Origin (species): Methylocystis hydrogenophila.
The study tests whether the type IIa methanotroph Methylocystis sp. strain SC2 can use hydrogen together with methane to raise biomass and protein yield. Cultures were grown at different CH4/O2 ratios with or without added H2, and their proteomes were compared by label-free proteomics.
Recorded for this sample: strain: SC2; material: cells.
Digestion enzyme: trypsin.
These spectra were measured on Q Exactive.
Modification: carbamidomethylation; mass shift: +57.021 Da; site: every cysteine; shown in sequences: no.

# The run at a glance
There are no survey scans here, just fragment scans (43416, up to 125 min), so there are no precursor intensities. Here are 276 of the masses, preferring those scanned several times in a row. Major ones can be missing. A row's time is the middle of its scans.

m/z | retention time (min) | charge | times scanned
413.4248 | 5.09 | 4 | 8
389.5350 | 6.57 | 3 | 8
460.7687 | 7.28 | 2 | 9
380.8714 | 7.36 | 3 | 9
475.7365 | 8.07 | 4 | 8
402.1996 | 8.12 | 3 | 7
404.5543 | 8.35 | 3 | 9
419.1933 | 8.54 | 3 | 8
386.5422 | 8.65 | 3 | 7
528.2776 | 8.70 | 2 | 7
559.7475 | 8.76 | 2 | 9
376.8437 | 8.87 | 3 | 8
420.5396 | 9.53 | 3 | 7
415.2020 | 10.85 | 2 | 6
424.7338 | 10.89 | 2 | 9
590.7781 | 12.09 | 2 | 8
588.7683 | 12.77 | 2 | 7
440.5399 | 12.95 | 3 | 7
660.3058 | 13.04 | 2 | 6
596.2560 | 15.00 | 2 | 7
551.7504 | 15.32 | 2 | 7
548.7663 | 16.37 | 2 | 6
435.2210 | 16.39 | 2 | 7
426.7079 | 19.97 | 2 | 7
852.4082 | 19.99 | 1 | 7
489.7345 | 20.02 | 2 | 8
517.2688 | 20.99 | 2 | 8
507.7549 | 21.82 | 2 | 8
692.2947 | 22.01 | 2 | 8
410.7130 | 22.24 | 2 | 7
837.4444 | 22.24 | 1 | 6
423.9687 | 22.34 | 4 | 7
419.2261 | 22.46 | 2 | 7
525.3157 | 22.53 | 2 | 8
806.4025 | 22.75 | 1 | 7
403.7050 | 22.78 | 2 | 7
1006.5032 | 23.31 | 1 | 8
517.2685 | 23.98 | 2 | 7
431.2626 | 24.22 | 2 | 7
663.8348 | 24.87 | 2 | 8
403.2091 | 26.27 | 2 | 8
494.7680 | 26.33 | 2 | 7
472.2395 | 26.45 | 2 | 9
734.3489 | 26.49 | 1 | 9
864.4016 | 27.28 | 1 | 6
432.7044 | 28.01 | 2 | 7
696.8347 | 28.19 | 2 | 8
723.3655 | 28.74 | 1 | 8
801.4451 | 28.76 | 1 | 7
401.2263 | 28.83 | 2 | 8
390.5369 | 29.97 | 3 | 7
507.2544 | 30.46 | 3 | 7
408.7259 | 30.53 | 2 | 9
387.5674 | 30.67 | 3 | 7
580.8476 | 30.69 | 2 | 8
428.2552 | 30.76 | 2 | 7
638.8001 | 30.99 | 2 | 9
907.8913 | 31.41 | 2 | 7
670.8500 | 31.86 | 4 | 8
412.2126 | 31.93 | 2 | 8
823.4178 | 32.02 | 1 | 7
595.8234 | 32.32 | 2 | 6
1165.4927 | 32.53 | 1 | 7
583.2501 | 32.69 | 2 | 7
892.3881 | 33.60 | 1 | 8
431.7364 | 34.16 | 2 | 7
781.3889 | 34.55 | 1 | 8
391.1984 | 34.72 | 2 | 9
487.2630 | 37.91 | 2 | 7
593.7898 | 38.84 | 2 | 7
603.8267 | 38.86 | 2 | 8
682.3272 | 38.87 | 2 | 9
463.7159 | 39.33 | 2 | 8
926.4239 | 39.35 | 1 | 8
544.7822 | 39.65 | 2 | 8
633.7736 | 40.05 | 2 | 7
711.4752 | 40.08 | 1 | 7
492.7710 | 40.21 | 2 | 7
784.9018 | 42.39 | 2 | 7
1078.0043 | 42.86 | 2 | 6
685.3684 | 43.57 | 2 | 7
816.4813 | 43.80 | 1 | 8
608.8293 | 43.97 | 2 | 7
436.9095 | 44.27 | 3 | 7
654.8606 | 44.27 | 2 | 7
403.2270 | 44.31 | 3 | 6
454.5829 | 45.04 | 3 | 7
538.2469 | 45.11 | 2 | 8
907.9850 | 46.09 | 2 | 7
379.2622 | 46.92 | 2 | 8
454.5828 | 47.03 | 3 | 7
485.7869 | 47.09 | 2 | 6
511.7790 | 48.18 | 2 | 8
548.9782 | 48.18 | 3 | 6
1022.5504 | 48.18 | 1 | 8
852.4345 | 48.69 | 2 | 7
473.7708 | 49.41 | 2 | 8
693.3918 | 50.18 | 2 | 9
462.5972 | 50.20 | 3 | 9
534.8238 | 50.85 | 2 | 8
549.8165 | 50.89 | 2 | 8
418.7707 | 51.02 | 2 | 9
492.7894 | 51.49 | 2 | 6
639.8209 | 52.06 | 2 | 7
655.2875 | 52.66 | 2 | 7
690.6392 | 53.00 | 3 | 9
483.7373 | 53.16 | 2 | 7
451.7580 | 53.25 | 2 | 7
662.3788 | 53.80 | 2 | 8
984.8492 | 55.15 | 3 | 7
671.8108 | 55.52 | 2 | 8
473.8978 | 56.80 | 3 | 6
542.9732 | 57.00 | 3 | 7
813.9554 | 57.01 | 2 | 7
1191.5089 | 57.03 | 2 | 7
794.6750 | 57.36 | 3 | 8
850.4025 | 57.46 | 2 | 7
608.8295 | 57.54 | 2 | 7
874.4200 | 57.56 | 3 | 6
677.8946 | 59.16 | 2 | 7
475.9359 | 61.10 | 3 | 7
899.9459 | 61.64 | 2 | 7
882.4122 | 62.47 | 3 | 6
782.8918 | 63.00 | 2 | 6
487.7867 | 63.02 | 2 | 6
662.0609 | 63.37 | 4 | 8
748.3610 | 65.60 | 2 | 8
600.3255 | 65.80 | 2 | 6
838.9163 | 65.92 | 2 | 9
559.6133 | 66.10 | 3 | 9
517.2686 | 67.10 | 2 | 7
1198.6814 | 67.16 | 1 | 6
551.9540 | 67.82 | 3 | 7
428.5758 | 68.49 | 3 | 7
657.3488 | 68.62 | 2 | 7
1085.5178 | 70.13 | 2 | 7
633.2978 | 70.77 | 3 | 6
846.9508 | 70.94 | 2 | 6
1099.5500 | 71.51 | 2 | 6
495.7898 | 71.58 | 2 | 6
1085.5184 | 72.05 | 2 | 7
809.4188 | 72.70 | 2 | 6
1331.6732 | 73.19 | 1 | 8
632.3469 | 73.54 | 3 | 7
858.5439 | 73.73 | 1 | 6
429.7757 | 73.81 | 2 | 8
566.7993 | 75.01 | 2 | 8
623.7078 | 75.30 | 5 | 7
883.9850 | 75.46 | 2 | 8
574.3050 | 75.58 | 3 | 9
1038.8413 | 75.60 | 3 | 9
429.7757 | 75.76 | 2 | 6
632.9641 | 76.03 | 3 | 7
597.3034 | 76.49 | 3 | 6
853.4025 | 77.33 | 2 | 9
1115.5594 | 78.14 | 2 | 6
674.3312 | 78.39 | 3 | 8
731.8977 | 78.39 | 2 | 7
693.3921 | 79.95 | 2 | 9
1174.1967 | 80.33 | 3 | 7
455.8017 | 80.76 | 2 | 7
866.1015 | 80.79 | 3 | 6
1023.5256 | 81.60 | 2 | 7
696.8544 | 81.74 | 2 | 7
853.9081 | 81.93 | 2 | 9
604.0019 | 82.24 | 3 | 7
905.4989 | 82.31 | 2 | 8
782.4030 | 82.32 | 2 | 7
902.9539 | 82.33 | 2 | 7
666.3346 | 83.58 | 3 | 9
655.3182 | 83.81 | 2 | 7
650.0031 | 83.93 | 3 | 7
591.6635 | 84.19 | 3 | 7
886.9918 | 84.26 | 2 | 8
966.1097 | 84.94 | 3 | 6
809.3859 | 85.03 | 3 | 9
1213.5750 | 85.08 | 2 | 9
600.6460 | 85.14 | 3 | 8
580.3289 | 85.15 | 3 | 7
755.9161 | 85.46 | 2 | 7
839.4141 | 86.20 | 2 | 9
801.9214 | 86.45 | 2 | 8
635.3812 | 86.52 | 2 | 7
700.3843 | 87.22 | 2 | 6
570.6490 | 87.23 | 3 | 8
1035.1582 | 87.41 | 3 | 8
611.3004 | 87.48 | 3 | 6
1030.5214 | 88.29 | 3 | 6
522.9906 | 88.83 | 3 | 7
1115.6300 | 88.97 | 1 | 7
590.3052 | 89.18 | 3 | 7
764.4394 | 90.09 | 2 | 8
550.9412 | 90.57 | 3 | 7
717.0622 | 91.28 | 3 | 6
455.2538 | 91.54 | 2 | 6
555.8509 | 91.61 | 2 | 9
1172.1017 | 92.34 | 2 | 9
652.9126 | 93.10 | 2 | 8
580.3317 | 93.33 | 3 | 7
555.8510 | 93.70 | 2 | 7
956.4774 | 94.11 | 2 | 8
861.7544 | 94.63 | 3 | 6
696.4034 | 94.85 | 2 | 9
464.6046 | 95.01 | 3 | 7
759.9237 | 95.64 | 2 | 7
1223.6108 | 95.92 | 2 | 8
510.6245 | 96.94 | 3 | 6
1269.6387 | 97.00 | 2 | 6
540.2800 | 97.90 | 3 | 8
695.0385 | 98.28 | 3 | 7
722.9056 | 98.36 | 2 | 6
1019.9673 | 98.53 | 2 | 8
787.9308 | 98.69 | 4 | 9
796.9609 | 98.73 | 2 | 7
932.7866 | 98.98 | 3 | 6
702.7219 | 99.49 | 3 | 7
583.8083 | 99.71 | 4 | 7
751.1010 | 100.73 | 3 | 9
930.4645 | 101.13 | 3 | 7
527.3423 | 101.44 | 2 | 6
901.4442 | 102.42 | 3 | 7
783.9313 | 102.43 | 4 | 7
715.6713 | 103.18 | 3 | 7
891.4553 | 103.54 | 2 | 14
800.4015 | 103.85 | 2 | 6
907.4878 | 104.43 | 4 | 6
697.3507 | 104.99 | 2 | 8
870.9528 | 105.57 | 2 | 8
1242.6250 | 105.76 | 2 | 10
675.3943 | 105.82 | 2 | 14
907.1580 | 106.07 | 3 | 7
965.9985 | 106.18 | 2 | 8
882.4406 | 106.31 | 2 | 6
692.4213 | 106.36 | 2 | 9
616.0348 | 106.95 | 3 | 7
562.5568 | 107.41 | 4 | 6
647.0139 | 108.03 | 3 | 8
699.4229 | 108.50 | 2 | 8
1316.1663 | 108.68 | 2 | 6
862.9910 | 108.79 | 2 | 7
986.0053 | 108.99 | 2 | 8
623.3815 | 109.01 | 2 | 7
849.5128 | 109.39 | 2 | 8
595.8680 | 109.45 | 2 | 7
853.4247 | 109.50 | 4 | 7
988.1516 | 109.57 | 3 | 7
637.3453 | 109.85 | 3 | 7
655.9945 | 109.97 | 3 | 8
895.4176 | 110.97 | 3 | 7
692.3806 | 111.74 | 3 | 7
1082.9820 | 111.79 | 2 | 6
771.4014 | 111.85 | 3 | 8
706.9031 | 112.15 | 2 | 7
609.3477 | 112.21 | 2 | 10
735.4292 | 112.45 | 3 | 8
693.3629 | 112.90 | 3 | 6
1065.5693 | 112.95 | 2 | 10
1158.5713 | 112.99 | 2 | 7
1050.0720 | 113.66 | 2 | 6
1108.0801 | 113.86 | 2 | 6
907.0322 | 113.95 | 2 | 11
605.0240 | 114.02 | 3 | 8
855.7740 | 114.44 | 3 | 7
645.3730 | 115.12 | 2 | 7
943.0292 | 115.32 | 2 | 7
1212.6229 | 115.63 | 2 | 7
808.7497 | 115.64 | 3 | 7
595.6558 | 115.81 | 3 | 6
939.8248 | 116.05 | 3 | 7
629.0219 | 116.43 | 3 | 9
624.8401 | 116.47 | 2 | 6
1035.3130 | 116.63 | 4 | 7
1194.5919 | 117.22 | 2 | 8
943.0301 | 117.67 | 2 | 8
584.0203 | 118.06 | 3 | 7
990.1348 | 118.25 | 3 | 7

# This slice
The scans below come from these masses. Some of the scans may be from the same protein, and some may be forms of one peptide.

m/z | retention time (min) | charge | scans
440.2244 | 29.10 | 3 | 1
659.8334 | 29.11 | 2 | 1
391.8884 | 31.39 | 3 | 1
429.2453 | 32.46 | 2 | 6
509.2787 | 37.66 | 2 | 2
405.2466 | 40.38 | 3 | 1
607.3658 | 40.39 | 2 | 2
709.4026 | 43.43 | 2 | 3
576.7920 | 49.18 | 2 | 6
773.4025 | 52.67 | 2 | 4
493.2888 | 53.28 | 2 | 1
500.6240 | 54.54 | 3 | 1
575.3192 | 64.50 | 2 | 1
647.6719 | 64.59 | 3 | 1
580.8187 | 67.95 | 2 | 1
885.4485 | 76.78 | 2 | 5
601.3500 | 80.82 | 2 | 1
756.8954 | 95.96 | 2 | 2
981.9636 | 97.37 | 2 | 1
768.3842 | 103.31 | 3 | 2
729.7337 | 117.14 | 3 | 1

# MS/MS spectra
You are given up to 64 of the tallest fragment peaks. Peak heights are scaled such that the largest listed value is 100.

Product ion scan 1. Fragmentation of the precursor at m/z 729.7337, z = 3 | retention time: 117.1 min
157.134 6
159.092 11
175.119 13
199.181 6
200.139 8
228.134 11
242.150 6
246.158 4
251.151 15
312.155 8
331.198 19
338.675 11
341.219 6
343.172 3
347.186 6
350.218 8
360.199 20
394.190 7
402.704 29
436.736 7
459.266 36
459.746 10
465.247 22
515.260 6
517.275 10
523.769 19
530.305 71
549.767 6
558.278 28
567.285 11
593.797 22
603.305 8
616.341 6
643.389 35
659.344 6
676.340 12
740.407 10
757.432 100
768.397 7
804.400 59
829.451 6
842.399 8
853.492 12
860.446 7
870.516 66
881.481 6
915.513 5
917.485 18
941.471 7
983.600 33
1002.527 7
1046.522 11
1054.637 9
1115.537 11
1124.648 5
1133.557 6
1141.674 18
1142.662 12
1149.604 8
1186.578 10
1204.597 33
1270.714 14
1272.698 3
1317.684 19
Peak identities:
m/z 175.119: y1 +R
m/z 246.158: y2 +A
m/z 360.199: y3 +N
m/z 459.266: y4 +V
m/z 530.305: y5 +A
m/z 643.389: y6 +L
m/z 757.432: y7 +N
m/z 870.516: y8 +L
m/z 983.600: y9 +I
m/z 1054.637: y10 +A
m/z 1141.674: y11 +S
m/z 1270.714: y12 +E
m/z 251.151: b2 +IH
m/z 350.218: b3 +V
m/z 465.247: b4 +D
m/z 676.340: b6 +PN
m/z 338.675: b6^2
m/z 804.400: b7 +Q
m/z 402.704: b7^2
m/z 917.485: b8 +L
m/z 1046.522: b9 +E
m/z 523.769: b9^2
m/z 1133.557: b10 +S
m/z 567.285: b10^2
m/z 1204.597: b11 +A
m/z 1317.684: b12 +I
m/z 659.344: b12^2
m/z 829.451: b15^2 +LNL
m/z 343.172: y3-17
m/z 740.407: y7-17
m/z 853.492: y8-17
m/z 1124.648: y11-17
m/z 394.190: b7-17^2
m/z 558.278: b10-18^2
m/z 1186.578: b11-18
m/z 593.797: b11-18^2
m/z 200.139: LN-28 internal
m/z 228.134: LN internal
m/z 312.155: VDP internal
m/z 341.219: ILN internal
Leading candidate: IHVDPNQLESAILNLAVNAR
Estimated confidence: high, 99%
Alternative assignments: none in contention
From: histidine kinase (F7D13_05890, A0ABX6EMG4, Methylocystis rosea)
Probably mixed in: AVAAQSGEQVVFSWIVWPSK, 3+, precursor 730.38. Ions: b3 242.150, y3 331.198, y4 517.275, y5 616.341, b9 842.399, y7 915.513, b10 941.471, y9 1149.604

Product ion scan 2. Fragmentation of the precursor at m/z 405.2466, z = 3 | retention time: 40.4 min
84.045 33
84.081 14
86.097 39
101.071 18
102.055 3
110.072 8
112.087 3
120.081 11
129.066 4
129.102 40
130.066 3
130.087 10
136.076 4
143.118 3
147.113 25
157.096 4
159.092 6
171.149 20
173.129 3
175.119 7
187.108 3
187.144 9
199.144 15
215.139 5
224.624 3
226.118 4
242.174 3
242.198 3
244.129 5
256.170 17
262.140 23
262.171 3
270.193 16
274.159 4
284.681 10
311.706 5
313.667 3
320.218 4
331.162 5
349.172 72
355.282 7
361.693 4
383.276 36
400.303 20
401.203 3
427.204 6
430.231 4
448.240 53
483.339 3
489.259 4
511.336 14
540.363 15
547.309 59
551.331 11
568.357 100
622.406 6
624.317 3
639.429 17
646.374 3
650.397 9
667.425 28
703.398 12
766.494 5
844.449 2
Peak identities:
m/z 147.113: y1 +K
m/z 262.140: y2 +D
m/z 349.172: y3 +S
m/z 448.240: y4 +V
m/z 224.624: y4^2
m/z 547.309: y5 +V
m/z 274.159: y5^2
m/z 646.374: y6 +V
m/z 703.398: y7 +G
m/z 270.193: b2 +RI
m/z 383.276: b3 +L
m/z 511.336: b4 +Q
m/z 256.170: b4^2
m/z 568.357: b5 +G
m/z 284.681: b5^2
m/z 667.425: b6 +V
m/z 766.494: b7 +V
m/z 129.102: y1-18
m/z 130.087: y1-17
m/z 244.129: y2-18
m/z 331.162: y3-18
m/z 430.231: y4-18
m/z 551.331: b5-17
m/z 650.397: b6-17
m/z 242.198: a2
m/z 355.282: a3
m/z 483.339: a4
m/z 540.363: a5
m/z 639.429: a6
m/z 157.096: GV internal
m/z 171.149: VV-28 internal
m/z 187.108: VS internal
m/z 199.144: VV internal
m/z 401.203: VVSD internal
m/z 84.045: imm(Q-17)
m/z 84.081: imm(K-17)
m/z 86.097: imm(L/I)
m/z 101.071: imm(Q)
m/z 112.087: imm(R-17)
Leading candidate: RILQGVVVSDK
Estimated confidence: high, 99%
Alternative assignments: none in contention
From: Small ribosomal subunit protein uS17 (rpsQ, A0A3G8M8H5, Methylocystis rosea)

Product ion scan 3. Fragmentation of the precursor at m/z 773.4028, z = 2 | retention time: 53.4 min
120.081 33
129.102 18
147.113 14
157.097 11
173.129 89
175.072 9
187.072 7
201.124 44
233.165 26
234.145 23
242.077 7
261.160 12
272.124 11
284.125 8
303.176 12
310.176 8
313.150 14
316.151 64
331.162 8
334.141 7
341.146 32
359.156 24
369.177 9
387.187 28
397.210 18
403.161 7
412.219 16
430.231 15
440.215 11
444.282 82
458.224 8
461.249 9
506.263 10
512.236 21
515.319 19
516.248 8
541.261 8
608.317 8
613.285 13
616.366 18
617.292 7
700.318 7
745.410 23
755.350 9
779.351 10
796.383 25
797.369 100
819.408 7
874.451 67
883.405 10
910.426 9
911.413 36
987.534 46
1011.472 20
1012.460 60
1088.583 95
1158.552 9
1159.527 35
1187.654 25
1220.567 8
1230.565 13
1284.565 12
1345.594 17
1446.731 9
Peak identities:
m/z 147.113: y1 +K
m/z 234.145: y2 +S
m/z 444.282: y4 +PI
m/z 515.319: y5 +A
m/z 616.366: y6 +T
m/z 745.410: y7 +E
m/z 874.451: y8 +E
m/z 987.534: y9 +I
m/z 1088.583: y10 +T
m/z 1187.654: y11 +V
m/z 1446.731: y14 +GDS
m/z 157.097: b2 +VG
m/z 272.124: b3 +D
m/z 359.156: b4 +S
m/z 458.224: b5 +V
m/z 341.146: b4-18
m/z 440.215: b5-18
m/z 541.261: b6-18
m/z 129.102: a2
m/z 331.162: a4
m/z 430.231: a5
Leading candidate: VGDSVTIEETAPISK
Estimated confidence: high, 99%
Alternative assignments: none in contention
From: Small ribosomal subunit protein uS17 (rpsQ, A0A3G8M8H5, Methylocystis rosea)

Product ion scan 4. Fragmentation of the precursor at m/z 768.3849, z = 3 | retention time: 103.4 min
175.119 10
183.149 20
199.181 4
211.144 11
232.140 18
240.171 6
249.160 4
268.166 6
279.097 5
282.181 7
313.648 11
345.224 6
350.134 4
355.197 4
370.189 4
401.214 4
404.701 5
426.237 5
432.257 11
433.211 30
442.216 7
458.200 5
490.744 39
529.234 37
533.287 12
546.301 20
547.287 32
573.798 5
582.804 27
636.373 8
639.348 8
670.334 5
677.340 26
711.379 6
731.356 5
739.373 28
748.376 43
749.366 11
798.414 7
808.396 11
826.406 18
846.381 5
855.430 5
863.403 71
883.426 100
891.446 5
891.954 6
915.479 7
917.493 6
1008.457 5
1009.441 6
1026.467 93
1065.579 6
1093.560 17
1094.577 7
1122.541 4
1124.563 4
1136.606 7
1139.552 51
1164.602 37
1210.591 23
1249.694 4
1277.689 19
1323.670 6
Peak identities:
m/z 175.119: y1 +R
m/z 232.140: y2 +G
m/z 345.224: y3 +I
m/z 432.257: y4 +S
m/z 546.301: y5 +N
m/z 677.340: y6 +M
m/z 748.376: y7 +A
m/z 863.403: y8 +D
m/z 1026.467: y9 +Y
m/z 1139.552: y10 +L
m/z 1210.591: y11 +A
m/z 1323.670: y12 +L
m/z 458.200: b4
m/z 529.234: b5 +A
m/z 313.648: b6^2 +P
m/z 739.373: b7 +L
m/z 370.189: b7^2
m/z 826.406: b8 +S
m/z 883.426: b9 +G
m/z 442.216: b9^2
m/z 490.744: b10^2 +P
m/z 1093.560: b11 +L
m/z 547.287: b11^2
m/z 1164.602: b12 +A
m/z 582.804: b12^2
m/z 1277.689: b13 +L
m/z 639.348: b13^2
m/z 731.356: y7-17
m/z 846.381: y8-17
m/z 1008.457: y9-18
m/z 1009.441: y9-17
m/z 808.396: b8-18
m/z 404.701: b8-18^2
m/z 433.211: b9-18^2
m/z 573.798: b12-18^2
m/z 711.379: a7
m/z 798.414: a8
m/z 855.430: a9
m/z 1136.606: a12
m/z 1249.694: a13
m/z 183.149: PL-28 internal
m/z 211.144: PL internal
m/z 268.166: GPL internal
m/z 279.097: YD internal
m/z 282.181: APL internal
m/z 350.134: YDA internal
m/z 355.197: PLSG internal
Leading candidate: RGDEAPLSGPLALYDAMNSIGR
Estimated confidence: high, 99%
Alternative assignments: none in contention
From: DNA gyrase subunit B (gyrB, A0ABX6EFU8, Methylocystis rosea)

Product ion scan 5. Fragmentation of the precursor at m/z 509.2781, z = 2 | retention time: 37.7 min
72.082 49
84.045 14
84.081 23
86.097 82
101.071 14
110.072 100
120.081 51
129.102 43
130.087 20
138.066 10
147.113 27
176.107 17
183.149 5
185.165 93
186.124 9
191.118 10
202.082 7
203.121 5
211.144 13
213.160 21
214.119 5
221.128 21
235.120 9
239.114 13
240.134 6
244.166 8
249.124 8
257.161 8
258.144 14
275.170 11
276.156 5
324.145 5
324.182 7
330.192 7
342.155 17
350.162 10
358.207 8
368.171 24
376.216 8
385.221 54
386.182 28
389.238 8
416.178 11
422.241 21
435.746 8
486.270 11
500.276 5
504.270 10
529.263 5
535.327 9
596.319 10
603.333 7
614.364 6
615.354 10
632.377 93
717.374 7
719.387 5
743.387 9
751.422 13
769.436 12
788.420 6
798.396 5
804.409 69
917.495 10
Peak identities:
m/z 147.113: y1 +K
m/z 275.170: y2 +Q
m/z 422.241: y3 +F
m/z 535.327: y4 +L
m/z 632.377: y5 +P
m/z 769.436: y6 +H
m/z 385.221: y6^2
m/z 435.746: y7^2 +T
m/z 249.124: b2 +FT
m/z 386.182: b3 +H
m/z 596.319: b5 +PL
m/z 743.387: b6 +F
m/z 129.102: y1-18
m/z 130.087: y1-17
m/z 257.161: y2-18
m/z 258.144: y2-17
m/z 615.354: y5-17
m/z 368.171: b3-18
m/z 221.128: a2
m/z 500.276: parent-18^2
m/z 183.149: PL-28 internal
m/z 211.144: PL internal
m/z 235.120: HP internal
m/z 239.114: TH internal
m/z 486.270: PLFQ internal
m/z 84.045: imm(Q-17)
m/z 84.081: imm(K-17)
m/z 86.097: imm(L/I)
m/z 101.071: imm(Q)
m/z 110.072: imm(H)
m/z 120.081: imm(F)
Leading candidate: FTHPLFQK
Estimated confidence: high, 99%
Alternative assignments: none in contention
From: Small ribosomal subunit protein uS17 (rpsQ, A0A3G8M8H5, Methylocystis rosea)

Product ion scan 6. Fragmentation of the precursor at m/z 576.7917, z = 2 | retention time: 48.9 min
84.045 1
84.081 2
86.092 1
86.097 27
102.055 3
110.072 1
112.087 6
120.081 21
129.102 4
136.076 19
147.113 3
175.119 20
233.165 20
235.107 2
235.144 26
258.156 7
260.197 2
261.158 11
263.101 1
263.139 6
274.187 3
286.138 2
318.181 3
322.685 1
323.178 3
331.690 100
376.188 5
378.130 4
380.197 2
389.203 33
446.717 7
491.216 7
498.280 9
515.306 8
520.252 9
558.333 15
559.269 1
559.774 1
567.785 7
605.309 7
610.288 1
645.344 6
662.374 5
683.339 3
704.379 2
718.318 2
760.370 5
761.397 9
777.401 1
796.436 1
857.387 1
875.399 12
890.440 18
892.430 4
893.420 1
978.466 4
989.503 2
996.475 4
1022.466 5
Peak identities:
m/z 175.119: y1 +R
m/z 274.187: y2 +V
m/z 605.309: y5 +AME
m/z 704.379: y6 +V
m/z 761.397: y7 +G
m/z 890.440: y8 +E
m/z 989.503: y9 +V
m/z 263.139: b2 +YV
m/z 978.466: b9
m/z 235.144: a2
m/z 567.785: parent-18^2
m/z 286.138: VEG internal
m/z 84.045: imm(E-18)
m/z 102.055: imm(E)
m/z 112.087: imm(R-17)
m/z 136.076: imm(Y)
Leading candidate: YVEGVAMEVR
Estimated confidence: fairly high, 90%
Alternative assignments: none in contention
From: Peptidase P60 (EHO51_04570, A0A3G8M325, Methylocystis rosea)

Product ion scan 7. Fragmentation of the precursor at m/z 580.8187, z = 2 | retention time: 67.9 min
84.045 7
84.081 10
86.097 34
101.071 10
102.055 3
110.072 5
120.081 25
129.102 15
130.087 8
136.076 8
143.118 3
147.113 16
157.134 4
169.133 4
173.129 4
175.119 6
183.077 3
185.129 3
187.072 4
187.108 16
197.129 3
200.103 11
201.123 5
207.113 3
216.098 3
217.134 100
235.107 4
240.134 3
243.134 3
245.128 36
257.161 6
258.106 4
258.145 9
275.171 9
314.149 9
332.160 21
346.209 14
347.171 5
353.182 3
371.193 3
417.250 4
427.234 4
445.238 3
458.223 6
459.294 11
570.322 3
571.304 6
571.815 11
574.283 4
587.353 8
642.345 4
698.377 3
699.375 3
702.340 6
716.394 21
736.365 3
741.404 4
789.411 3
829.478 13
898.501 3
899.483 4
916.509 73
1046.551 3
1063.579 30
Peak identities:
m/z 147.113: y1 +K
m/z 275.171: y2 +Q
m/z 346.209: y3 +A
m/z 459.294: y4 +L
m/z 587.353: y5 +Q
m/z 716.394: y6 +E
m/z 829.478: y7 +I
m/z 916.509: y8 +S
m/z 1063.579: y9 +F
m/z 245.128: b2 +PF
m/z 332.160: b3 +S
m/z 574.283: b5 +IE
m/z 702.340: b6 +Q
m/z 129.102: y1-18
m/z 130.087: y1-17
m/z 257.161: y2-18
m/z 258.145: y2-17
m/z 570.322: y5-17
m/z 698.377: y6-18
m/z 898.501: y8-18
m/z 899.483: y8-17
m/z 1046.551: y9-17
m/z 314.149: b3-18
m/z 427.234: b4-18
m/z 217.134: a2
m/z 571.815: parent-18^2
m/z 157.134: LA-28 internal
m/z 173.129: SI-28 internal
m/z 185.129: LA internal
m/z 200.103: AQ internal
m/z 201.123: SI internal
m/z 207.113: FS-28 internal
m/z 235.107: FS internal
m/z 243.134: IE internal
m/z 258.106: EQ internal
m/z 353.182: IEQ-18 internal
m/z 371.193: IEQ internal
m/z 458.223: SIEQ internal
m/z 84.045: imm(E-18)
m/z 84.081: imm(K-17)
m/z 86.097: imm(L/I)
m/z 101.071: imm(Q)
m/z 102.055: imm(E)
m/z 120.081: imm(F)
Leading candidate: PFSIEQLAQK
Estimated confidence: high, 99%
Alternative assignments: none in contention
From: histidine kinase (F7D13_05890, A0ABX6EMG4, Methylocystis rosea)

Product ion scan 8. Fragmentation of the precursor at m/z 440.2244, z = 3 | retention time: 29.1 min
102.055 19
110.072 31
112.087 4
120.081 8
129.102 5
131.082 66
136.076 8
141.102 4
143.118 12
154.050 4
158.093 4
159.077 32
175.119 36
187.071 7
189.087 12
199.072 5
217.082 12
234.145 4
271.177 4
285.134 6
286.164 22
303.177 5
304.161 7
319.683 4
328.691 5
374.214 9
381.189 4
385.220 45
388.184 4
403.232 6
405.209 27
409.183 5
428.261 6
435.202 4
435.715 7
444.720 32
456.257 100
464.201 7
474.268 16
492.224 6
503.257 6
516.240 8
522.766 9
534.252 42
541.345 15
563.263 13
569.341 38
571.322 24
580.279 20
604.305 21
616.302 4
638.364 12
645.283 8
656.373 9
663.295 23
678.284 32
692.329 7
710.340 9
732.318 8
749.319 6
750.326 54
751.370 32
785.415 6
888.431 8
Peak identities:
m/z 175.119: y1 +R
m/z 304.161: y2 +E
m/z 405.209: y3 +T
m/z 534.252: y4 +E
m/z 663.295: y5 +E
m/z 750.326: y6 +S
m/z 385.220: b3 +RLD
m/z 456.257: b4 +A
m/z 569.341: b5 +I
m/z 656.373: b6 +S
m/z 328.691: b6^2
m/z 785.415: b7 +E
m/z 158.093: y1-17
m/z 388.184: y3-17
m/z 516.240: y4-18
m/z 645.283: y5-18
m/z 732.318: y6-18
m/z 638.364: b6-18
m/z 319.683: b6-18^2
m/z 428.261: a4
m/z 541.345: a5
m/z 159.077: DA-28 internal
m/z 187.071: DA internal
m/z 189.087: SE-28 internal
m/z 199.072: SE-18 internal
m/z 217.082: SE internal
m/z 102.055: imm(E)
m/z 112.087: imm(R-17)
Leading candidate: RLDAISEETER
Estimated confidence: high, 99%
Alternative assignments: none in contention
From: DNA gyrase subunit B (gyrB, A0ABX6EFU8, Methylocystis rosea)

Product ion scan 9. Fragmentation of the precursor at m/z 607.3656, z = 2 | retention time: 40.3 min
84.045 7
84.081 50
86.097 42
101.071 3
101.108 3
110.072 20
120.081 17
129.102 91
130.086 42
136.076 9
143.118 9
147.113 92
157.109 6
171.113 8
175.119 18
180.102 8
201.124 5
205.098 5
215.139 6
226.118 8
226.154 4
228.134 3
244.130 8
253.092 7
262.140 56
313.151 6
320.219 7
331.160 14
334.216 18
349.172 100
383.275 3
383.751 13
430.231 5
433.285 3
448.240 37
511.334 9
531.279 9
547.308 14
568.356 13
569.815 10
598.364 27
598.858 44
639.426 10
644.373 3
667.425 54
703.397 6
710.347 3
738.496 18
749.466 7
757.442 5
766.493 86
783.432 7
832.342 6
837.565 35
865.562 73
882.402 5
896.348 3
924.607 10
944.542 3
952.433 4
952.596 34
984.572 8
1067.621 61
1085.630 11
The same neutral mass as scan 2, in a different charge state and at about the same time. The peaks in common include scan 2's b6, b7, y1, y2, y3, y4, y5 and y7.
Peak identities:
m/z 147.113: y1 +K
m/z 262.140: y2 +D
m/z 349.172: y3 +S
m/z 448.240: y4 +V
m/z 547.308: y5 +V
m/z 703.397: y7 +GV
m/z 944.542: y9 +LQ
m/z 383.275: b3 +RIL
m/z 511.334: b4 +Q
m/z 568.356: b5 +G
m/z 667.425: b6 +V
m/z 334.216: b6^2
m/z 766.493: b7 +V
m/z 383.751: b7^2
m/z 865.562: b8 +V
m/z 433.285: b8^2
m/z 952.596: b9 +S
m/z 1067.621: b10 +D
m/z 129.102: y1-18
m/z 130.086: y1-17
m/z 244.130: y2-18
m/z 331.160: y3-18
m/z 430.231: y4-18
m/z 749.466: b7-17
m/z 639.426: a6
m/z 738.496: a7
m/z 837.565: a8
m/z 598.364: parent-18^2
m/z 598.858: parent-17^2
m/z 84.045: imm(Q-17)
m/z 84.081: imm(K-17)
m/z 86.097: imm(L/I)
m/z 101.071: imm(Q)
m/z 101.108: imm(K)
Leading candidate: RILQGVVVSDK
Estimated confidence: high, 99%
Alternative assignments: none in contention
From: Small ribosomal subunit protein uS17 (rpsQ, A0A3G8M8H5, Methylocystis rosea)

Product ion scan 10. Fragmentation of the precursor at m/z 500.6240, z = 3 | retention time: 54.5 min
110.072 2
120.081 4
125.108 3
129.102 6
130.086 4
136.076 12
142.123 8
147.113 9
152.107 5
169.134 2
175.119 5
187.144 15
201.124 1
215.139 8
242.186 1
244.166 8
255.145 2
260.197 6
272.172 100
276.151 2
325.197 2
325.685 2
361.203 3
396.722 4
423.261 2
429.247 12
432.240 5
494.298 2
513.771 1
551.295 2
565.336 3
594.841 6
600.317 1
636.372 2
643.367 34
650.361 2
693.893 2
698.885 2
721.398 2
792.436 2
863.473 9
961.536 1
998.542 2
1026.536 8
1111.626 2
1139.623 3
Peak identities:
m/z 147.113: y1 +K
m/z 260.197: y2 +L
m/z 423.261: y3 +Y
m/z 494.298: y4 +A
m/z 565.336: y5 +A
m/z 961.536: y9
m/z 594.841: y11^2 +AR
m/z 643.367: y12^2 +P
m/z 429.247: y12^3
m/z 693.893: y13^2 +T
m/z 215.139: b2 +LT
m/z 129.102: y1-18
m/z 130.086: y1-17
m/z 242.186: y2-18
m/z 187.144: a2
m/z 325.197: PAR internal
m/z 551.295: PARPE internal
m/z 650.361: PARPEV internal
m/z 136.076: imm(Y)
Leading candidate: LTPARPEVAAAYLK
Estimated confidence: high, 99%
Alternative assignments: none in contention
From: Peptidase P60 (EHO51_04570, A0A3G8M325, Methylocystis rosea)

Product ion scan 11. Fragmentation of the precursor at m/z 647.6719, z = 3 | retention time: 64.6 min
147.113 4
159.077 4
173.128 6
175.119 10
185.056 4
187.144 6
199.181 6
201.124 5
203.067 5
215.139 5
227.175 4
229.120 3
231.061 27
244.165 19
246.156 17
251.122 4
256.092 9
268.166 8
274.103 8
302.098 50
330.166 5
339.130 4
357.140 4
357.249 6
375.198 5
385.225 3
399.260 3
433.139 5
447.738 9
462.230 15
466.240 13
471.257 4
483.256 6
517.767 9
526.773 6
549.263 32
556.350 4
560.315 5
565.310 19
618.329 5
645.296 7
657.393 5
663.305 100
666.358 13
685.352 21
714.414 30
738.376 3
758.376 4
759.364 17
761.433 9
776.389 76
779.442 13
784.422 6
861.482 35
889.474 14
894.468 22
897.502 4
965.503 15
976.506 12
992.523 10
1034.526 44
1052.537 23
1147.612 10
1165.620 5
Peak identities:
m/z 175.119: y1 +R
m/z 246.156: y2 +A
m/z 375.198: y3 +E
m/z 462.230: y4 +S
m/z 549.263: y5 +S
m/z 663.305: y6 +N
m/z 776.389: y7 +L
m/z 889.474: y8 +L
m/z 976.506: y9 +S
m/z 466.240: b5
m/z 565.310: b6 +V
m/z 666.358: b7 +T
m/z 779.442: b8 +L
m/z 894.468: b9 +D
m/z 447.738: b9^2
m/z 965.503: b10 +A
m/z 483.256: b10^2
m/z 1052.537: b11 +S
m/z 526.773: b11^2
m/z 1165.620: b12 +L
m/z 645.296: y6-18
m/z 758.376: y7-18
m/z 759.364: y7-17
m/z 761.433: b8-18
m/z 1034.526: b11-18
m/z 517.767: b11-18^2
m/z 1147.612: b12-18
m/z 159.077: AS internal
m/z 173.128: VT-28 internal
m/z 187.144: TL-28 internal
m/z 199.181: LL-28 internal
m/z 201.124: VT internal
m/z 215.139: TL internal
m/z 227.175: LL internal
m/z 229.120: LD internal
m/z 256.092: DAS-18 internal
m/z 274.103: DAS internal
m/z 330.166: TLD internal
Leading candidate: GVTHAVTLDASLLNSSEAR
Estimated confidence: high, 99%
Alternative assignments: none in contention
From: DNA gyrase subunit B (gyrB, A0ABX6EFU8, Methylocystis rosea)
Probably mixed in: DDAMFGTAQLPK, 2+, precursor 647.31. Ions: y1 147.113, b2 231.061, y2 244.165, b3 302.098, y3 357.249, b4 433.139, y6 657.393, y7 714.414, y8 861.482, y9 992.523

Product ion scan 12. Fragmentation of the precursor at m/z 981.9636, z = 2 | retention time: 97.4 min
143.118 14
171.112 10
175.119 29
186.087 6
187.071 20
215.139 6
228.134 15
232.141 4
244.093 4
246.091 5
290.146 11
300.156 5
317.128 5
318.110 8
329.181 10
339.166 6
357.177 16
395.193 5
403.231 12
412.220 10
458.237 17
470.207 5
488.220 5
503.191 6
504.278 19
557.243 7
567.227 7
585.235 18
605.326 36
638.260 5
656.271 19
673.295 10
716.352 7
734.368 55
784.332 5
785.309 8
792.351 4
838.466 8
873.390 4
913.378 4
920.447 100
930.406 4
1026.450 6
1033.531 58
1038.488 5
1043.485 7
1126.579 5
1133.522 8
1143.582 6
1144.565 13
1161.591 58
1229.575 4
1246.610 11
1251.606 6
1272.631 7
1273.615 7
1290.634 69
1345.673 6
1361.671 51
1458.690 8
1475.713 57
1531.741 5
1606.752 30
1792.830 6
Peak identities:
m/z 175.119: y1 +R
m/z 290.146: y2 +D
m/z 403.231: y3 +L
m/z 504.278: y4 +T
m/z 605.326: y5 +T
m/z 734.368: y6 +E
m/z 920.447: y7 +W
m/z 1033.531: y8 +L
m/z 1161.591: y9 +Q
m/z 1290.634: y10 +E
m/z 1361.671: y11 +A
m/z 1475.713: y12 +N
m/z 1606.752: y13 +M
m/z 1792.830: y15 +GE
m/z 171.112: b2 +GL
m/z 228.134: b3 +G
m/z 357.177: b4 +E
m/z 488.220: b5 +M
m/z 673.295: b7 +NA
m/z 930.406: b9 +EQ
m/z 1043.485: b10 +L
m/z 716.352: y6-18
m/z 1143.582: y9-18
m/z 1144.565: y9-17
m/z 1272.631: y10-18
m/z 1273.615: y10-17
m/z 1458.690: y12-17
m/z 339.166: b4-18
m/z 470.207: b5-18
m/z 585.235: b6-17
m/z 656.271: b7-17
m/z 784.332: b8-18
m/z 785.309: b8-17
m/z 913.378: b9-17
m/z 1026.450: b10-17
m/z 143.118: a2
m/z 329.181: a4
m/z 186.087: NA internal
m/z 187.071: GE internal
m/z 215.139: TL internal
m/z 246.091: MN internal
m/z 300.156: LGE internal
m/z 317.128: MNA internal
m/z 318.110: GEM internal
Leading candidate: GLGEMNAEQLWETTLDR
Estimated confidence: high, 99%
Alternative assignments: none in contention
From: DNA gyrase subunit B (gyrB, A0ABX6EFU8, Methylocystis rosea)

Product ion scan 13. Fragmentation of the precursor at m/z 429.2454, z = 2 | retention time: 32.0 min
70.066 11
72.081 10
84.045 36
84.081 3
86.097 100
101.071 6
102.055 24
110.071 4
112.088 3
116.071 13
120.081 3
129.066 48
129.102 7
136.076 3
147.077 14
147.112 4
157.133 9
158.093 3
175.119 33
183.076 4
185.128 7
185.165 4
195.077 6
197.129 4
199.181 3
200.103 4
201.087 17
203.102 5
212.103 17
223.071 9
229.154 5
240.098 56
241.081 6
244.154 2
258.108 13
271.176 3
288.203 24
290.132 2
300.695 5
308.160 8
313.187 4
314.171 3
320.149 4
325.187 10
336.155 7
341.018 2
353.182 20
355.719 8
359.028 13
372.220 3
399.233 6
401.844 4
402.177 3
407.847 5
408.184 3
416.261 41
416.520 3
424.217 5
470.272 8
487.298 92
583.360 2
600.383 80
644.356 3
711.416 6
Peak identities:
m/z 175.119: y1 +R
m/z 288.203: y2 +L
m/z 416.261: y3 +Q
m/z 487.298: y4 +A
m/z 244.154: y4^2
m/z 600.383: y5 +L
m/z 300.695: y5^2
m/z 258.108: b2 +EQ
m/z 158.093: y1-17
m/z 271.176: y2-17
m/z 399.233: y3-17
m/z 470.272: y4-17
m/z 583.360: y5-17
m/z 711.416: y6-17
m/z 240.098: b2-18
m/z 241.081: b2-17
m/z 353.182: b3-18
m/z 424.217: b4-18
m/z 102.055: a1
m/z 157.133: LA-28 internal
m/z 185.128: LA internal
m/z 200.103: AQ internal
m/z 313.187: QLA internal
m/z 84.045: imm(E-18)
m/z 86.097: imm(L/I)
m/z 101.071: imm(Q)
m/z 112.088: imm(R-17)
Leading candidate: EQLAQLR
Estimated confidence: fairly high, 90%
Alternative assignments: none in contention
From: Sec translocon accessory complex subunit YajC (yajC, A0ABX6ELU8, Methylocystis rosea)

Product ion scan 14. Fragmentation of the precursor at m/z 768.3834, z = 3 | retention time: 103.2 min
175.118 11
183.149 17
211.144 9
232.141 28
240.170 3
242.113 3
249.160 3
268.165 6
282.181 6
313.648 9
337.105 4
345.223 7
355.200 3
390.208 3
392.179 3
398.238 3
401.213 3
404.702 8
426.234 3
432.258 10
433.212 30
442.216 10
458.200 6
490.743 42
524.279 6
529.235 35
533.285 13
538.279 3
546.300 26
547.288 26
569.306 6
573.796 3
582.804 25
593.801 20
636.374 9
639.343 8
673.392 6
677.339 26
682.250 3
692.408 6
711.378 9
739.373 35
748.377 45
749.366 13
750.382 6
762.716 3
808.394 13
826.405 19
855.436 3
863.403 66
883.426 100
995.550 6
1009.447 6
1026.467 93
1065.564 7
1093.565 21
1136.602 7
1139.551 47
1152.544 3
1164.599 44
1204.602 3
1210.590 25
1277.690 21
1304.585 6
The same precursor as scan 4 and at about the same time. The peaks in common include that scan's y4, y5, y6, y7, y8, y9, y10 and y11.
Peak identities:
m/z 175.118: y1 +R
m/z 232.141: y2 +G
m/z 345.223: y3 +I
m/z 432.258: y4 +S
m/z 546.300: y5 +N
m/z 677.339: y6 +M
m/z 748.377: y7 +A
m/z 863.403: y8 +D
m/z 1026.467: y9 +Y
m/z 1139.551: y10 +L
m/z 1210.590: y11 +A
m/z 458.200: b4
m/z 529.235: b5 +A
m/z 313.648: b6^2 +P
m/z 739.373: b7 +L
m/z 826.405: b8 +S
m/z 883.426: b9 +G
m/z 442.216: b9^2
m/z 490.743: b10^2 +P
m/z 1093.565: b11 +L
m/z 547.288: b11^2
m/z 1164.599: b12 +A
m/z 582.804: b12^2
m/z 1277.690: b13 +L
m/z 639.343: b13^2
m/z 1009.447: y9-17
m/z 808.394: b8-18
m/z 404.702: b8-18^2
m/z 433.212: b9-18^2
m/z 538.279: b11-18^2
m/z 573.796: b12-18^2
m/z 711.378: a7
m/z 855.436: a9
m/z 1065.564: a11
m/z 1136.602: a12
m/z 762.716: parent-17^3
m/z 183.149: PL-28 internal
m/z 211.144: PL internal
m/z 242.113: SGP internal
m/z 268.165: GPL internal
m/z 282.181: APL internal
m/z 355.200: PLSG internal
m/z 392.179: LYD internal
Leading candidate: RGDEAPLSGPLALYDAMNSIGR
Estimated confidence: high, 99%
Alternative assignments: none in contention
From: DNA gyrase subunit B (gyrB, A0ABX6EFU8, Methylocystis rosea)

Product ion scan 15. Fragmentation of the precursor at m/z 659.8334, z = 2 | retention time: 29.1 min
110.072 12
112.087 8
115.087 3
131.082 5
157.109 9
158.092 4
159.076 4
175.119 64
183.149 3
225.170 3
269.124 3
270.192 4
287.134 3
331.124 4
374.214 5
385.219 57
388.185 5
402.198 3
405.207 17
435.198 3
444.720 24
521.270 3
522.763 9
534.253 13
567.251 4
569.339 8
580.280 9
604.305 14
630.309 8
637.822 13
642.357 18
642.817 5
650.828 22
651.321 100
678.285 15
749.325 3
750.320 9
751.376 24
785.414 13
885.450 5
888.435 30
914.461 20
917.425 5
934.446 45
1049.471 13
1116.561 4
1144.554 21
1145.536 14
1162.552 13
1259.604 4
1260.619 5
Same neutral mass as scan 8, in a different charge state and at about the same time. The peaks in common include that scan's b3, b5, b7, y1, y3, y4 and y6.
Peak identities:
m/z 175.119: y1 +R
m/z 405.207: y3 +TE
m/z 534.253: y4 +E
m/z 750.320: y6 +SE
m/z 934.446: y8 +AI
m/z 1049.471: y9 +D
m/z 1162.552: y10 +L
m/z 270.192: b2 +RL
m/z 385.219: b3 +D
m/z 569.339: b5 +AI
m/z 785.414: b7 +SE
m/z 914.461: b8 +E
m/z 1144.554: b10 +TE
m/z 157.109: y1-18
m/z 158.092: y1-17
m/z 287.134: y2-17
m/z 388.185: y3-17
m/z 917.425: y8-17
m/z 1145.536: y10-17
m/z 650.828: parent-18^2
m/z 651.321: parent-17^2
m/z 112.087: imm(R-17)
Leading candidate: RLDAISEETER
Estimated confidence: high, 99%
Alternative assignments: none in contention
From: DNA gyrase subunit B (gyrB, A0ABX6EFU8, Methylocystis rosea)

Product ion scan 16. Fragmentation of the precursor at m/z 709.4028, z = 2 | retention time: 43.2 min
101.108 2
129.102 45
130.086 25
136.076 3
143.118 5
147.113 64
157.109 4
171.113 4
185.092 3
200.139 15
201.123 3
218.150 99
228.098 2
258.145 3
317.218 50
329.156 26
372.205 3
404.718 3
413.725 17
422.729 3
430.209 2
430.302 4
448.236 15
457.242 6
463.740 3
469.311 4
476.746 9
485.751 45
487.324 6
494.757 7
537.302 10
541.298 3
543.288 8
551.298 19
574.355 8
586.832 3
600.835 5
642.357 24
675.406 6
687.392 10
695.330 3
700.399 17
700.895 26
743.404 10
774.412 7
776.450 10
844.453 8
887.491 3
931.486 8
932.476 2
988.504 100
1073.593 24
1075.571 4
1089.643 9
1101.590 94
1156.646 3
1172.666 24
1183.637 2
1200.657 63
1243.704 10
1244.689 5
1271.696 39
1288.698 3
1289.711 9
Peak identities:
m/z 147.113: y1 +K
m/z 218.150: y2 +A
m/z 317.218: y3 +V
m/z 430.302: y4 +I
m/z 487.324: y5 +G
m/z 574.355: y6 +S
m/z 675.406: y7 +T
m/z 776.450: y8 +T
m/z 1089.643: y11 +TLV
m/z 329.156: b3 +RGD
m/z 430.209: b4 +T
m/z 543.288: b5 +L
m/z 642.357: b6 +V
m/z 743.404: b7 +T
m/z 372.205: b7^2
m/z 844.453: b8 +T
m/z 422.729: b8^2
m/z 931.486: b9 +S
m/z 988.504: b10 +G
m/z 494.757: b10^2
m/z 1101.590: b11 +I
m/z 551.298: b11^2
m/z 1200.657: b12 +V
m/z 600.835: b12^2
m/z 1271.696: b13 +A
m/z 129.102: y1-18
m/z 130.086: y1-17
m/z 200.139: y2-18
m/z 201.123: y2-17
m/z 413.725: b8-18^2
m/z 457.242: b9-18^2
m/z 485.751: b10-18^2
m/z 1183.637: b12-17
m/z 1073.593: a11
m/z 1172.666: a12
m/z 1243.704: a13
m/z 700.399: parent-18^2
m/z 700.895: parent-17^2
m/z 143.118: GI-28 internal
m/z 171.113: GI internal
m/z 258.145: SGI internal
m/z 101.108: imm(K)
Leading candidate: RGDTLVTTSGIVAK
Estimated confidence: high, 99%
Alternative assignments: none in contention
From: Sec translocon accessory complex subunit YajC (yajC, A0ABX6ELU8, Methylocystis rosea)

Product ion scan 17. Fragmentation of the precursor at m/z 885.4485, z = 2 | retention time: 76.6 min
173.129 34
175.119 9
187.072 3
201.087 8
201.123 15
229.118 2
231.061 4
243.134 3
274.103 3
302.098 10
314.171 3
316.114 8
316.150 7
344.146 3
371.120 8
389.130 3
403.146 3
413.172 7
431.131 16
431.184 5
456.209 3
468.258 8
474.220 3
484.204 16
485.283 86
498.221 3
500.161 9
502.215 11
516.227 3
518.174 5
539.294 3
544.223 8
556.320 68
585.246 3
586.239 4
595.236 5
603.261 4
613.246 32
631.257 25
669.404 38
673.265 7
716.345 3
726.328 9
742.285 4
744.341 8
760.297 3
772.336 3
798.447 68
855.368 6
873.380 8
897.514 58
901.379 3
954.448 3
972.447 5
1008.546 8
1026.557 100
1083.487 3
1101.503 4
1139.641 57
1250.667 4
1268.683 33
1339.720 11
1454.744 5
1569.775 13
Peak identities:
m/z 175.119: y1 +R
m/z 485.283: y4 +PNV
m/z 556.320: y5 +A
m/z 669.404: y6 +I
m/z 798.447: y7 +E
m/z 897.514: y8 +V
m/z 1026.557: y9 +E
m/z 1139.641: y10 +I
m/z 1268.683: y11 +E
m/z 1339.720: y12 +A
m/z 1454.744: y13 +D
m/z 1569.775: y14 +D
m/z 201.123: b2 +SI
m/z 316.150: b3 +D
m/z 502.215: b5 +DA
m/z 631.257: b6 +E
m/z 744.341: b7 +I
m/z 873.380: b8 +E
m/z 972.447: b9 +V
m/z 1101.503: b10 +E
m/z 468.258: y4-17
m/z 539.294: y5-17
m/z 1008.546: y9-18
m/z 1250.667: y11-18
m/z 484.204: b5-18
m/z 613.246: b6-18
m/z 726.328: b7-18
m/z 855.368: b8-18
m/z 954.448: b9-18
m/z 1083.487: b10-18
m/z 173.129: a2
m/z 474.220: a5
m/z 603.261: a6
m/z 716.345: a7
m/z 187.072: DA internal
m/z 201.087: AE internal
m/z 229.118: ID internal
m/z 231.061: DD internal
m/z 243.134: EI internal
m/z 302.098: DDA internal
m/z 314.171: AEI internal
m/z 316.114: DAE internal
m/z 344.146: IDD internal
Leading candidate: SIDDAEIEVEIAPNVR
Estimated confidence: high, 99%
Alternative assignments: none in contention
From: Sec translocon accessory complex subunit YajC (yajC, A0ABX6ELU8, Methylocystis rosea)

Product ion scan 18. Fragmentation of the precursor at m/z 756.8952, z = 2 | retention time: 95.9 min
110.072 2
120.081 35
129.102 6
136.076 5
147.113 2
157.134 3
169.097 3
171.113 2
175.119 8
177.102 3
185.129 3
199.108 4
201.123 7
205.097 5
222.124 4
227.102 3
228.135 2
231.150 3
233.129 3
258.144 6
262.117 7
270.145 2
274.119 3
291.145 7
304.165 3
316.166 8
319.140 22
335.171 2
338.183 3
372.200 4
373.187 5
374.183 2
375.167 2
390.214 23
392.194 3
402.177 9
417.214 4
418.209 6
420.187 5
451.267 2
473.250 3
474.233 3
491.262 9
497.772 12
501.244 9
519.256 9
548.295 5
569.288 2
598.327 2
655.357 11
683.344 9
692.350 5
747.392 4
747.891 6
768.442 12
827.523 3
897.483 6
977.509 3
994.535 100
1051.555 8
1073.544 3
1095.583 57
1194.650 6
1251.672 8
Peak identities:
m/z 175.119: y1 +R
m/z 338.183: y2 +Y
m/z 451.267: y3 +I
m/z 655.357: y5 +GF
m/z 768.442: y6 +L
m/z 897.483: y7 +E
m/z 994.535: y8 +P
m/z 497.772: y8^2
m/z 1095.583: y9 +T
m/z 548.295: y9^2
m/z 1194.650: y10 +V
m/z 1251.672: y11 +G
m/z 262.117: b3 +GGF
m/z 319.140: b4 +G
m/z 418.209: b5 +V
m/z 519.256: b6 +T
m/z 977.509: y8-17
m/z 501.244: b6-18
m/z 291.145: a4
m/z 390.214: a5
m/z 491.262: a6
m/z 747.891: parent-18^2
m/z 171.113: LG internal
m/z 177.102: GF-28 internal
m/z 199.108: TP internal
m/z 201.123: VT internal
m/z 205.097: GF internal
m/z 227.102: PE internal
m/z 258.144: GVT internal
m/z 304.165: FGV internal
m/z 120.081: imm(F)
m/z 136.076: imm(Y)
Leading candidate: GGFGVTPELGFIYR
Estimated confidence: high, 99%
Alternative assignments: none in contention
From: Peptidase P60 (EHO51_04570, A0A3G8M325, Methylocystis rosea)

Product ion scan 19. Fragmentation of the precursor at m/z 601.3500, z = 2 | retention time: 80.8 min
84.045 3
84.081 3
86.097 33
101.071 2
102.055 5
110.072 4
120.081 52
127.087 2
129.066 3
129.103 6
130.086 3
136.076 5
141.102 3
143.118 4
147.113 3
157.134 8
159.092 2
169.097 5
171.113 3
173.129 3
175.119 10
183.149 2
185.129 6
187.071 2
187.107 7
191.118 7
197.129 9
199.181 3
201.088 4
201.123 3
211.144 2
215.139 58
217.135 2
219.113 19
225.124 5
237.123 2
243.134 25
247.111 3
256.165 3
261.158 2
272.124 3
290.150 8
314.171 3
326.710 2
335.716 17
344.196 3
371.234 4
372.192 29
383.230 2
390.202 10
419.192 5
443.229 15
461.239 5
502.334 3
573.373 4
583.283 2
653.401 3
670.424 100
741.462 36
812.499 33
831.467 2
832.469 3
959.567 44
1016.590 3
Peak identities:
m/z 175.119: y1 +R
m/z 502.334: y4 +TLI
m/z 573.373: y5 +A
m/z 670.424: y6 +P
m/z 335.716: y6^2
m/z 741.462: y7 +A
m/z 371.234: y7^2
m/z 812.499: y8 +A
m/z 959.567: y9 +F
m/z 243.134: b2 +EI
m/z 390.202: b3 +F
m/z 461.239: b4 +A
m/z 653.401: y6-17
m/z 326.710: y6-18^2
m/z 225.124: b2-18
m/z 372.192: b3-18
m/z 443.229: b4-18
m/z 102.055: a1
m/z 215.139: a2
m/z 141.102: AP-28 internal
m/z 169.097: AP internal
m/z 191.118: FA-28 internal
m/z 219.113: FA internal
m/z 261.158: IF internal
m/z 290.150: FAA internal
m/z 383.230: PATL internal
m/z 84.045: imm(E-18)
m/z 86.097: imm(L/I)
m/z 120.081: imm(F)
Leading candidate: EIFAAPATLIR
Estimated confidence: high, 99%
Alternative assignments: none in contention
From: DNA gyrase subunit B (gyrB, A0ABX6EFU8, Methylocystis rosea)

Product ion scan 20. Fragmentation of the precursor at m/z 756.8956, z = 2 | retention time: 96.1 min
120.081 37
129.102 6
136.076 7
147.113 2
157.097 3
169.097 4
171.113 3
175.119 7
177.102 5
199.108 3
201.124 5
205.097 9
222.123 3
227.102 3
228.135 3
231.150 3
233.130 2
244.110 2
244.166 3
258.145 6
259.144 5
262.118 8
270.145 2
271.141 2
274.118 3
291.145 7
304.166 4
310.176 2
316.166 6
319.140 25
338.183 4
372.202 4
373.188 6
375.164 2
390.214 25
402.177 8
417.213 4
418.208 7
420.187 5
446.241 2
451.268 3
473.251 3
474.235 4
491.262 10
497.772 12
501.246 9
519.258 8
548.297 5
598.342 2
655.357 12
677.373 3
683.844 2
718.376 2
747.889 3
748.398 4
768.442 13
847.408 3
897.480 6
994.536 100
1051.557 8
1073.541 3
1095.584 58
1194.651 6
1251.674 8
The same precursor as scan 18 and at about the same time. Recurring here: that scan's y6, y7, y8, y8^2, y9, y9^2, y10 and y11.
Peak identities:
m/z 175.119: y1 +R
m/z 338.183: y2 +Y
m/z 451.268: y3 +I
m/z 655.357: y5 +GF
m/z 768.442: y6 +L
m/z 897.480: y7 +E
m/z 994.536: y8 +P
m/z 497.772: y8^2
m/z 1095.584: y9 +T
m/z 548.297: y9^2
m/z 1194.651: y10 +V
m/z 1251.674: y11 +G
m/z 262.118: b3 +GGF
m/z 319.140: b4 +G
m/z 418.208: b5 +V
m/z 519.258: b6 +T
m/z 244.110: b3-18
m/z 501.246: b6-18
m/z 291.145: a4
m/z 390.214: a5
m/z 491.262: a6
m/z 747.889: parent-18^2
m/z 129.102: GV-28 internal
m/z 157.097: GV internal
m/z 171.113: LG internal
m/z 177.102: GF-28 internal
m/z 199.108: TP internal
m/z 201.124: VT internal
m/z 205.097: GF internal
m/z 227.102: PE internal
m/z 258.145: GVT internal
m/z 304.166: FGV internal
m/z 120.081: imm(F)
m/z 136.076: imm(Y)
m/z 748.398: parent-18^2+i
Leading candidate: GGFGVTPELGFIYR
Estimated confidence: high, 99%
Alternative assignments: none in contention
From: Peptidase P60 (EHO51_04570, A0A3G8M325, Methylocystis rosea)

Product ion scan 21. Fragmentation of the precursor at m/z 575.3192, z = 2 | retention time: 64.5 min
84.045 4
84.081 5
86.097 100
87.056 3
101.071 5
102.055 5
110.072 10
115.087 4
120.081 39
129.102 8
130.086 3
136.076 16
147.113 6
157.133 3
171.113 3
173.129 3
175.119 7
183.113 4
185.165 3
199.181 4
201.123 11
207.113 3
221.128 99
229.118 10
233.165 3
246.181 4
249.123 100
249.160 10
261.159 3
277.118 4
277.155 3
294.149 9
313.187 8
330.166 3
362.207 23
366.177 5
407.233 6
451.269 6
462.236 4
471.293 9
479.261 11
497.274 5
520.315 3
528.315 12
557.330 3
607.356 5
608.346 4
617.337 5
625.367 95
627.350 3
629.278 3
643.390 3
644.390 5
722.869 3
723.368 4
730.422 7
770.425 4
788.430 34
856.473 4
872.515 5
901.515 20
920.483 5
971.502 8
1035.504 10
Peak identities:
m/z 147.113: y1 +K
m/z 471.293: y4 +PNI
m/z 528.315: y5 +G
m/z 625.367: y6 +P
m/z 313.187: y6^2
m/z 788.430: y7 +Y
m/z 901.515: y8 +I
m/z 249.123: b2 +TF
m/z 362.207: b3 +I
m/z 129.102: y1-18
m/z 130.086: y1-17
m/z 608.346: y6-17
m/z 221.128: a2
m/z 233.165: FI-28 internal
m/z 249.160: IY-28 internal
m/z 261.159: FI internal
m/z 277.155: IY internal
m/z 366.177: PGPN internal
m/z 479.261: PGPNI internal
m/z 84.081: imm(K-17)
m/z 86.097: imm(L/I)
m/z 87.056: imm(N)
m/z 120.081: imm(F)
m/z 136.076: imm(Y)
Leading candidate: TFIYPGPNIK
Estimated confidence: high, 99%
Alternative assignments: none in contention
From: Peptidase P60 (EHO51_04570, A0A3G8M325, Methylocystis rosea)

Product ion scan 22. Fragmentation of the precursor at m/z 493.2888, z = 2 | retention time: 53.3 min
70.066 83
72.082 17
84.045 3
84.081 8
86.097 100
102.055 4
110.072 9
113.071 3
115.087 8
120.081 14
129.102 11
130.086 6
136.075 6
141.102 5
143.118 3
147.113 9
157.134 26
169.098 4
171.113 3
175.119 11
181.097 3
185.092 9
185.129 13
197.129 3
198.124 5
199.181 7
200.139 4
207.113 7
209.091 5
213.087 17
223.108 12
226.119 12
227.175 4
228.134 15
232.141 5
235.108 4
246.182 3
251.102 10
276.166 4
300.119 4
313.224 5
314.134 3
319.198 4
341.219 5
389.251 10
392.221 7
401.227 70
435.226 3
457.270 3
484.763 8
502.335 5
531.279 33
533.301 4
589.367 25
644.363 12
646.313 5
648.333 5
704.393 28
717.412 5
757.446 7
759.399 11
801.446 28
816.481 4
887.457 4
Peak identities:
m/z 175.119: y1 +R
m/z 276.166: y2 +T
m/z 389.251: y3 +I
m/z 502.335: y4 +L
m/z 589.367: y5 +S
m/z 704.393: y6 +D
m/z 801.446: y7 +P
m/z 401.227: y7^2
m/z 185.129: b2 +LA
m/z 392.221: y7-18^2
m/z 157.134: a2
m/z 141.102: AP-28 internal
m/z 169.098: AP internal
m/z 185.092: PD-28 internal
m/z 199.181: LI-28 internal
m/z 213.087: PD internal
m/z 227.175: LI internal
m/z 300.119: PDS internal
m/z 70.066: imm(P)
m/z 86.097: imm(L/I)
Leading candidate: LAPDSLITR
Estimated confidence: high, 99%
Alternative assignments: none in contention
From: Transposase (F7D13_11965, A0ABX6EJ10, Methylocystis rosea)

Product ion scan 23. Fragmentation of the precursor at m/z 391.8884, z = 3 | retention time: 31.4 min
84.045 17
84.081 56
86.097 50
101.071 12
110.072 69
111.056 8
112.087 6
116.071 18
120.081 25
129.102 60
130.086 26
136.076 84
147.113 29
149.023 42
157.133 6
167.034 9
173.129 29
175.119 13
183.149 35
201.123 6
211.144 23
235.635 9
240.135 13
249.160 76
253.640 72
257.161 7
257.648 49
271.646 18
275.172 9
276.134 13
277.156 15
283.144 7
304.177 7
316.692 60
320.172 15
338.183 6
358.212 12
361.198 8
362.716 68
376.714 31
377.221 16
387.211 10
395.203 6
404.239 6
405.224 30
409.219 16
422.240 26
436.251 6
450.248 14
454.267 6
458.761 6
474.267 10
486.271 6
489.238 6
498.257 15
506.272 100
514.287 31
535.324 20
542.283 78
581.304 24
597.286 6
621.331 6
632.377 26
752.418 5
Compared with scan 5, this peptide measures about 156.10 Da heavier. Shared peaks include scan 5's y1, y2, y3, y4 and y5. Shifted by that mass: that scan's b2 to 405.224 (b3 here), b3 to 542.283 (b4 here), b5 to 752.418 (b6 here).
Peak identities:
m/z 147.113: y1 +K
m/z 275.172: y2 +Q
m/z 422.240: y3 +F
m/z 535.324: y4 +L
m/z 632.377: y5 +P
m/z 316.692: y5^2
m/z 304.177: b2 +RF
m/z 405.224: b3 +T
m/z 542.283: b4 +H
m/z 271.646: b4^2
m/z 320.172: b5^2 +P
m/z 752.418: b6 +L
m/z 376.714: b6^2
m/z 450.248: b7^2 +F
m/z 129.102: y1-18
m/z 130.086: y1-17
m/z 257.161: y2-18
m/z 387.211: b3-18
m/z 621.331: b5-18
m/z 514.287: a4
m/z 358.212: PLF internal
m/z 486.271: PLFQ internal
m/z 84.045: imm(Q-17)
m/z 84.081: imm(K-17)
m/z 86.097: imm(L/I)
m/z 101.071: imm(Q)
m/z 110.072: imm(H)
m/z 112.087: imm(R-17)
m/z 120.081: imm(F)
Leading candidate: RFTHPLFQK
Estimated confidence: high, 99%
Alternative assignments: none in contention
From: Small ribosomal subunit protein uS17 (rpsQ, A0A3G8M8H5, Methylocystis rosea)

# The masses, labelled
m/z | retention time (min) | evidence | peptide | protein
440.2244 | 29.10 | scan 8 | RLDAISEETER | gyrB
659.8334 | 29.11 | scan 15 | RLDAISEETER | gyrB
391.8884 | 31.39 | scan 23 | RFTHPLFQK | rpsQ
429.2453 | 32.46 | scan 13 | EQLAQLR | yajC
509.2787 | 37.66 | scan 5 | FTHPLFQK | rpsQ
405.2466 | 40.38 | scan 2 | RILQGVVVSDK | rpsQ
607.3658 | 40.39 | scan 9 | RILQGVVVSDK | rpsQ
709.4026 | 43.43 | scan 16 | RGDTLVTTSGIVAK | yajC
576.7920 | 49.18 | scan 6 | YVEGVAMEVR | Peptidase P60 (A0A3G8M325)
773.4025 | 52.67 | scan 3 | VGDSVTIEETAPISK | rpsQ
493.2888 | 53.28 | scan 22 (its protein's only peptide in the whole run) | LAPDSLITR | Transposase (A0ABX6EJ10) (rests on one peptide)
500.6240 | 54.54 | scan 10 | LTPARPEVAAAYLK | Peptidase P60 (A0A3G8M325)
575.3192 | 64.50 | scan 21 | TFIYPGPNIK | Peptidase P60 (A0A3G8M325)
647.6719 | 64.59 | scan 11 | GVTHAVTLDASLLNSSEAR | gyrB
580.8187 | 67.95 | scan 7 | PFSIEQLAQK | histidine kinase (A0ABX6EMG4)
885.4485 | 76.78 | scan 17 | SIDDAEIEVEIAPNVR | yajC
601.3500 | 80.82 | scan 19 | EIFAAPATLIR | gyrB
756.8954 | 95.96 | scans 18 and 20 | GGFGVTPELGFIYR | Peptidase P60 (A0A3G8M325)
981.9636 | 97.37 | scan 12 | GLGEMNAEQLWETTLDR | gyrB
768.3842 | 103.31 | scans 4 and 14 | RGDEAPLSGPLALYDAMNSIGR | gyrB
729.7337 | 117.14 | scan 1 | IHVDPNQLESAILNLAVNAR | histidine kinase (A0ABX6EMG4)

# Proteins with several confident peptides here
- Scans 1 and 7: 2 peptides of histidine kinase (F7D13_05890, A0ABX6EMG4, Methylocystis rosea). These scans cover residues 317-336 and 569-578 of its 589 residues.
- Scans 2, 3, 5, 9 and 23: 4 peptides of Small ribosomal subunit protein uS17 (rpsQ, A0A3G8M8H5, Methylocystis rosea). These scans cover residues 4-14, 26-34 and 53-67 of its 80 residues.
- Scans 4, 8, 11, 12, 14, 15 and 19: 5 peptides of DNA gyrase subunit B (gyrB, A0ABX6EFU8, Methylocystis rosea). These scans cover residues 648-658, 681-699, 710-742 and 752-768 of its 815 residues.
- Scans 6, 10, 18, 20 and 21: 4 peptides of Peptidase P60 (EHO51_04570, A0A3G8M325, Methylocystis rosea). These scans cover residues 9-22, 30-39, 109-118 and 138-151 of its 287 residues.
- Scans 13, 16 and 17: 3 peptides of Sec translocon accessory complex subunit YajC (yajC, A0ABX6ELU8, Methylocystis rosea). These scans cover residues 32-38, 42-55 and 59-74 of its 144 residues.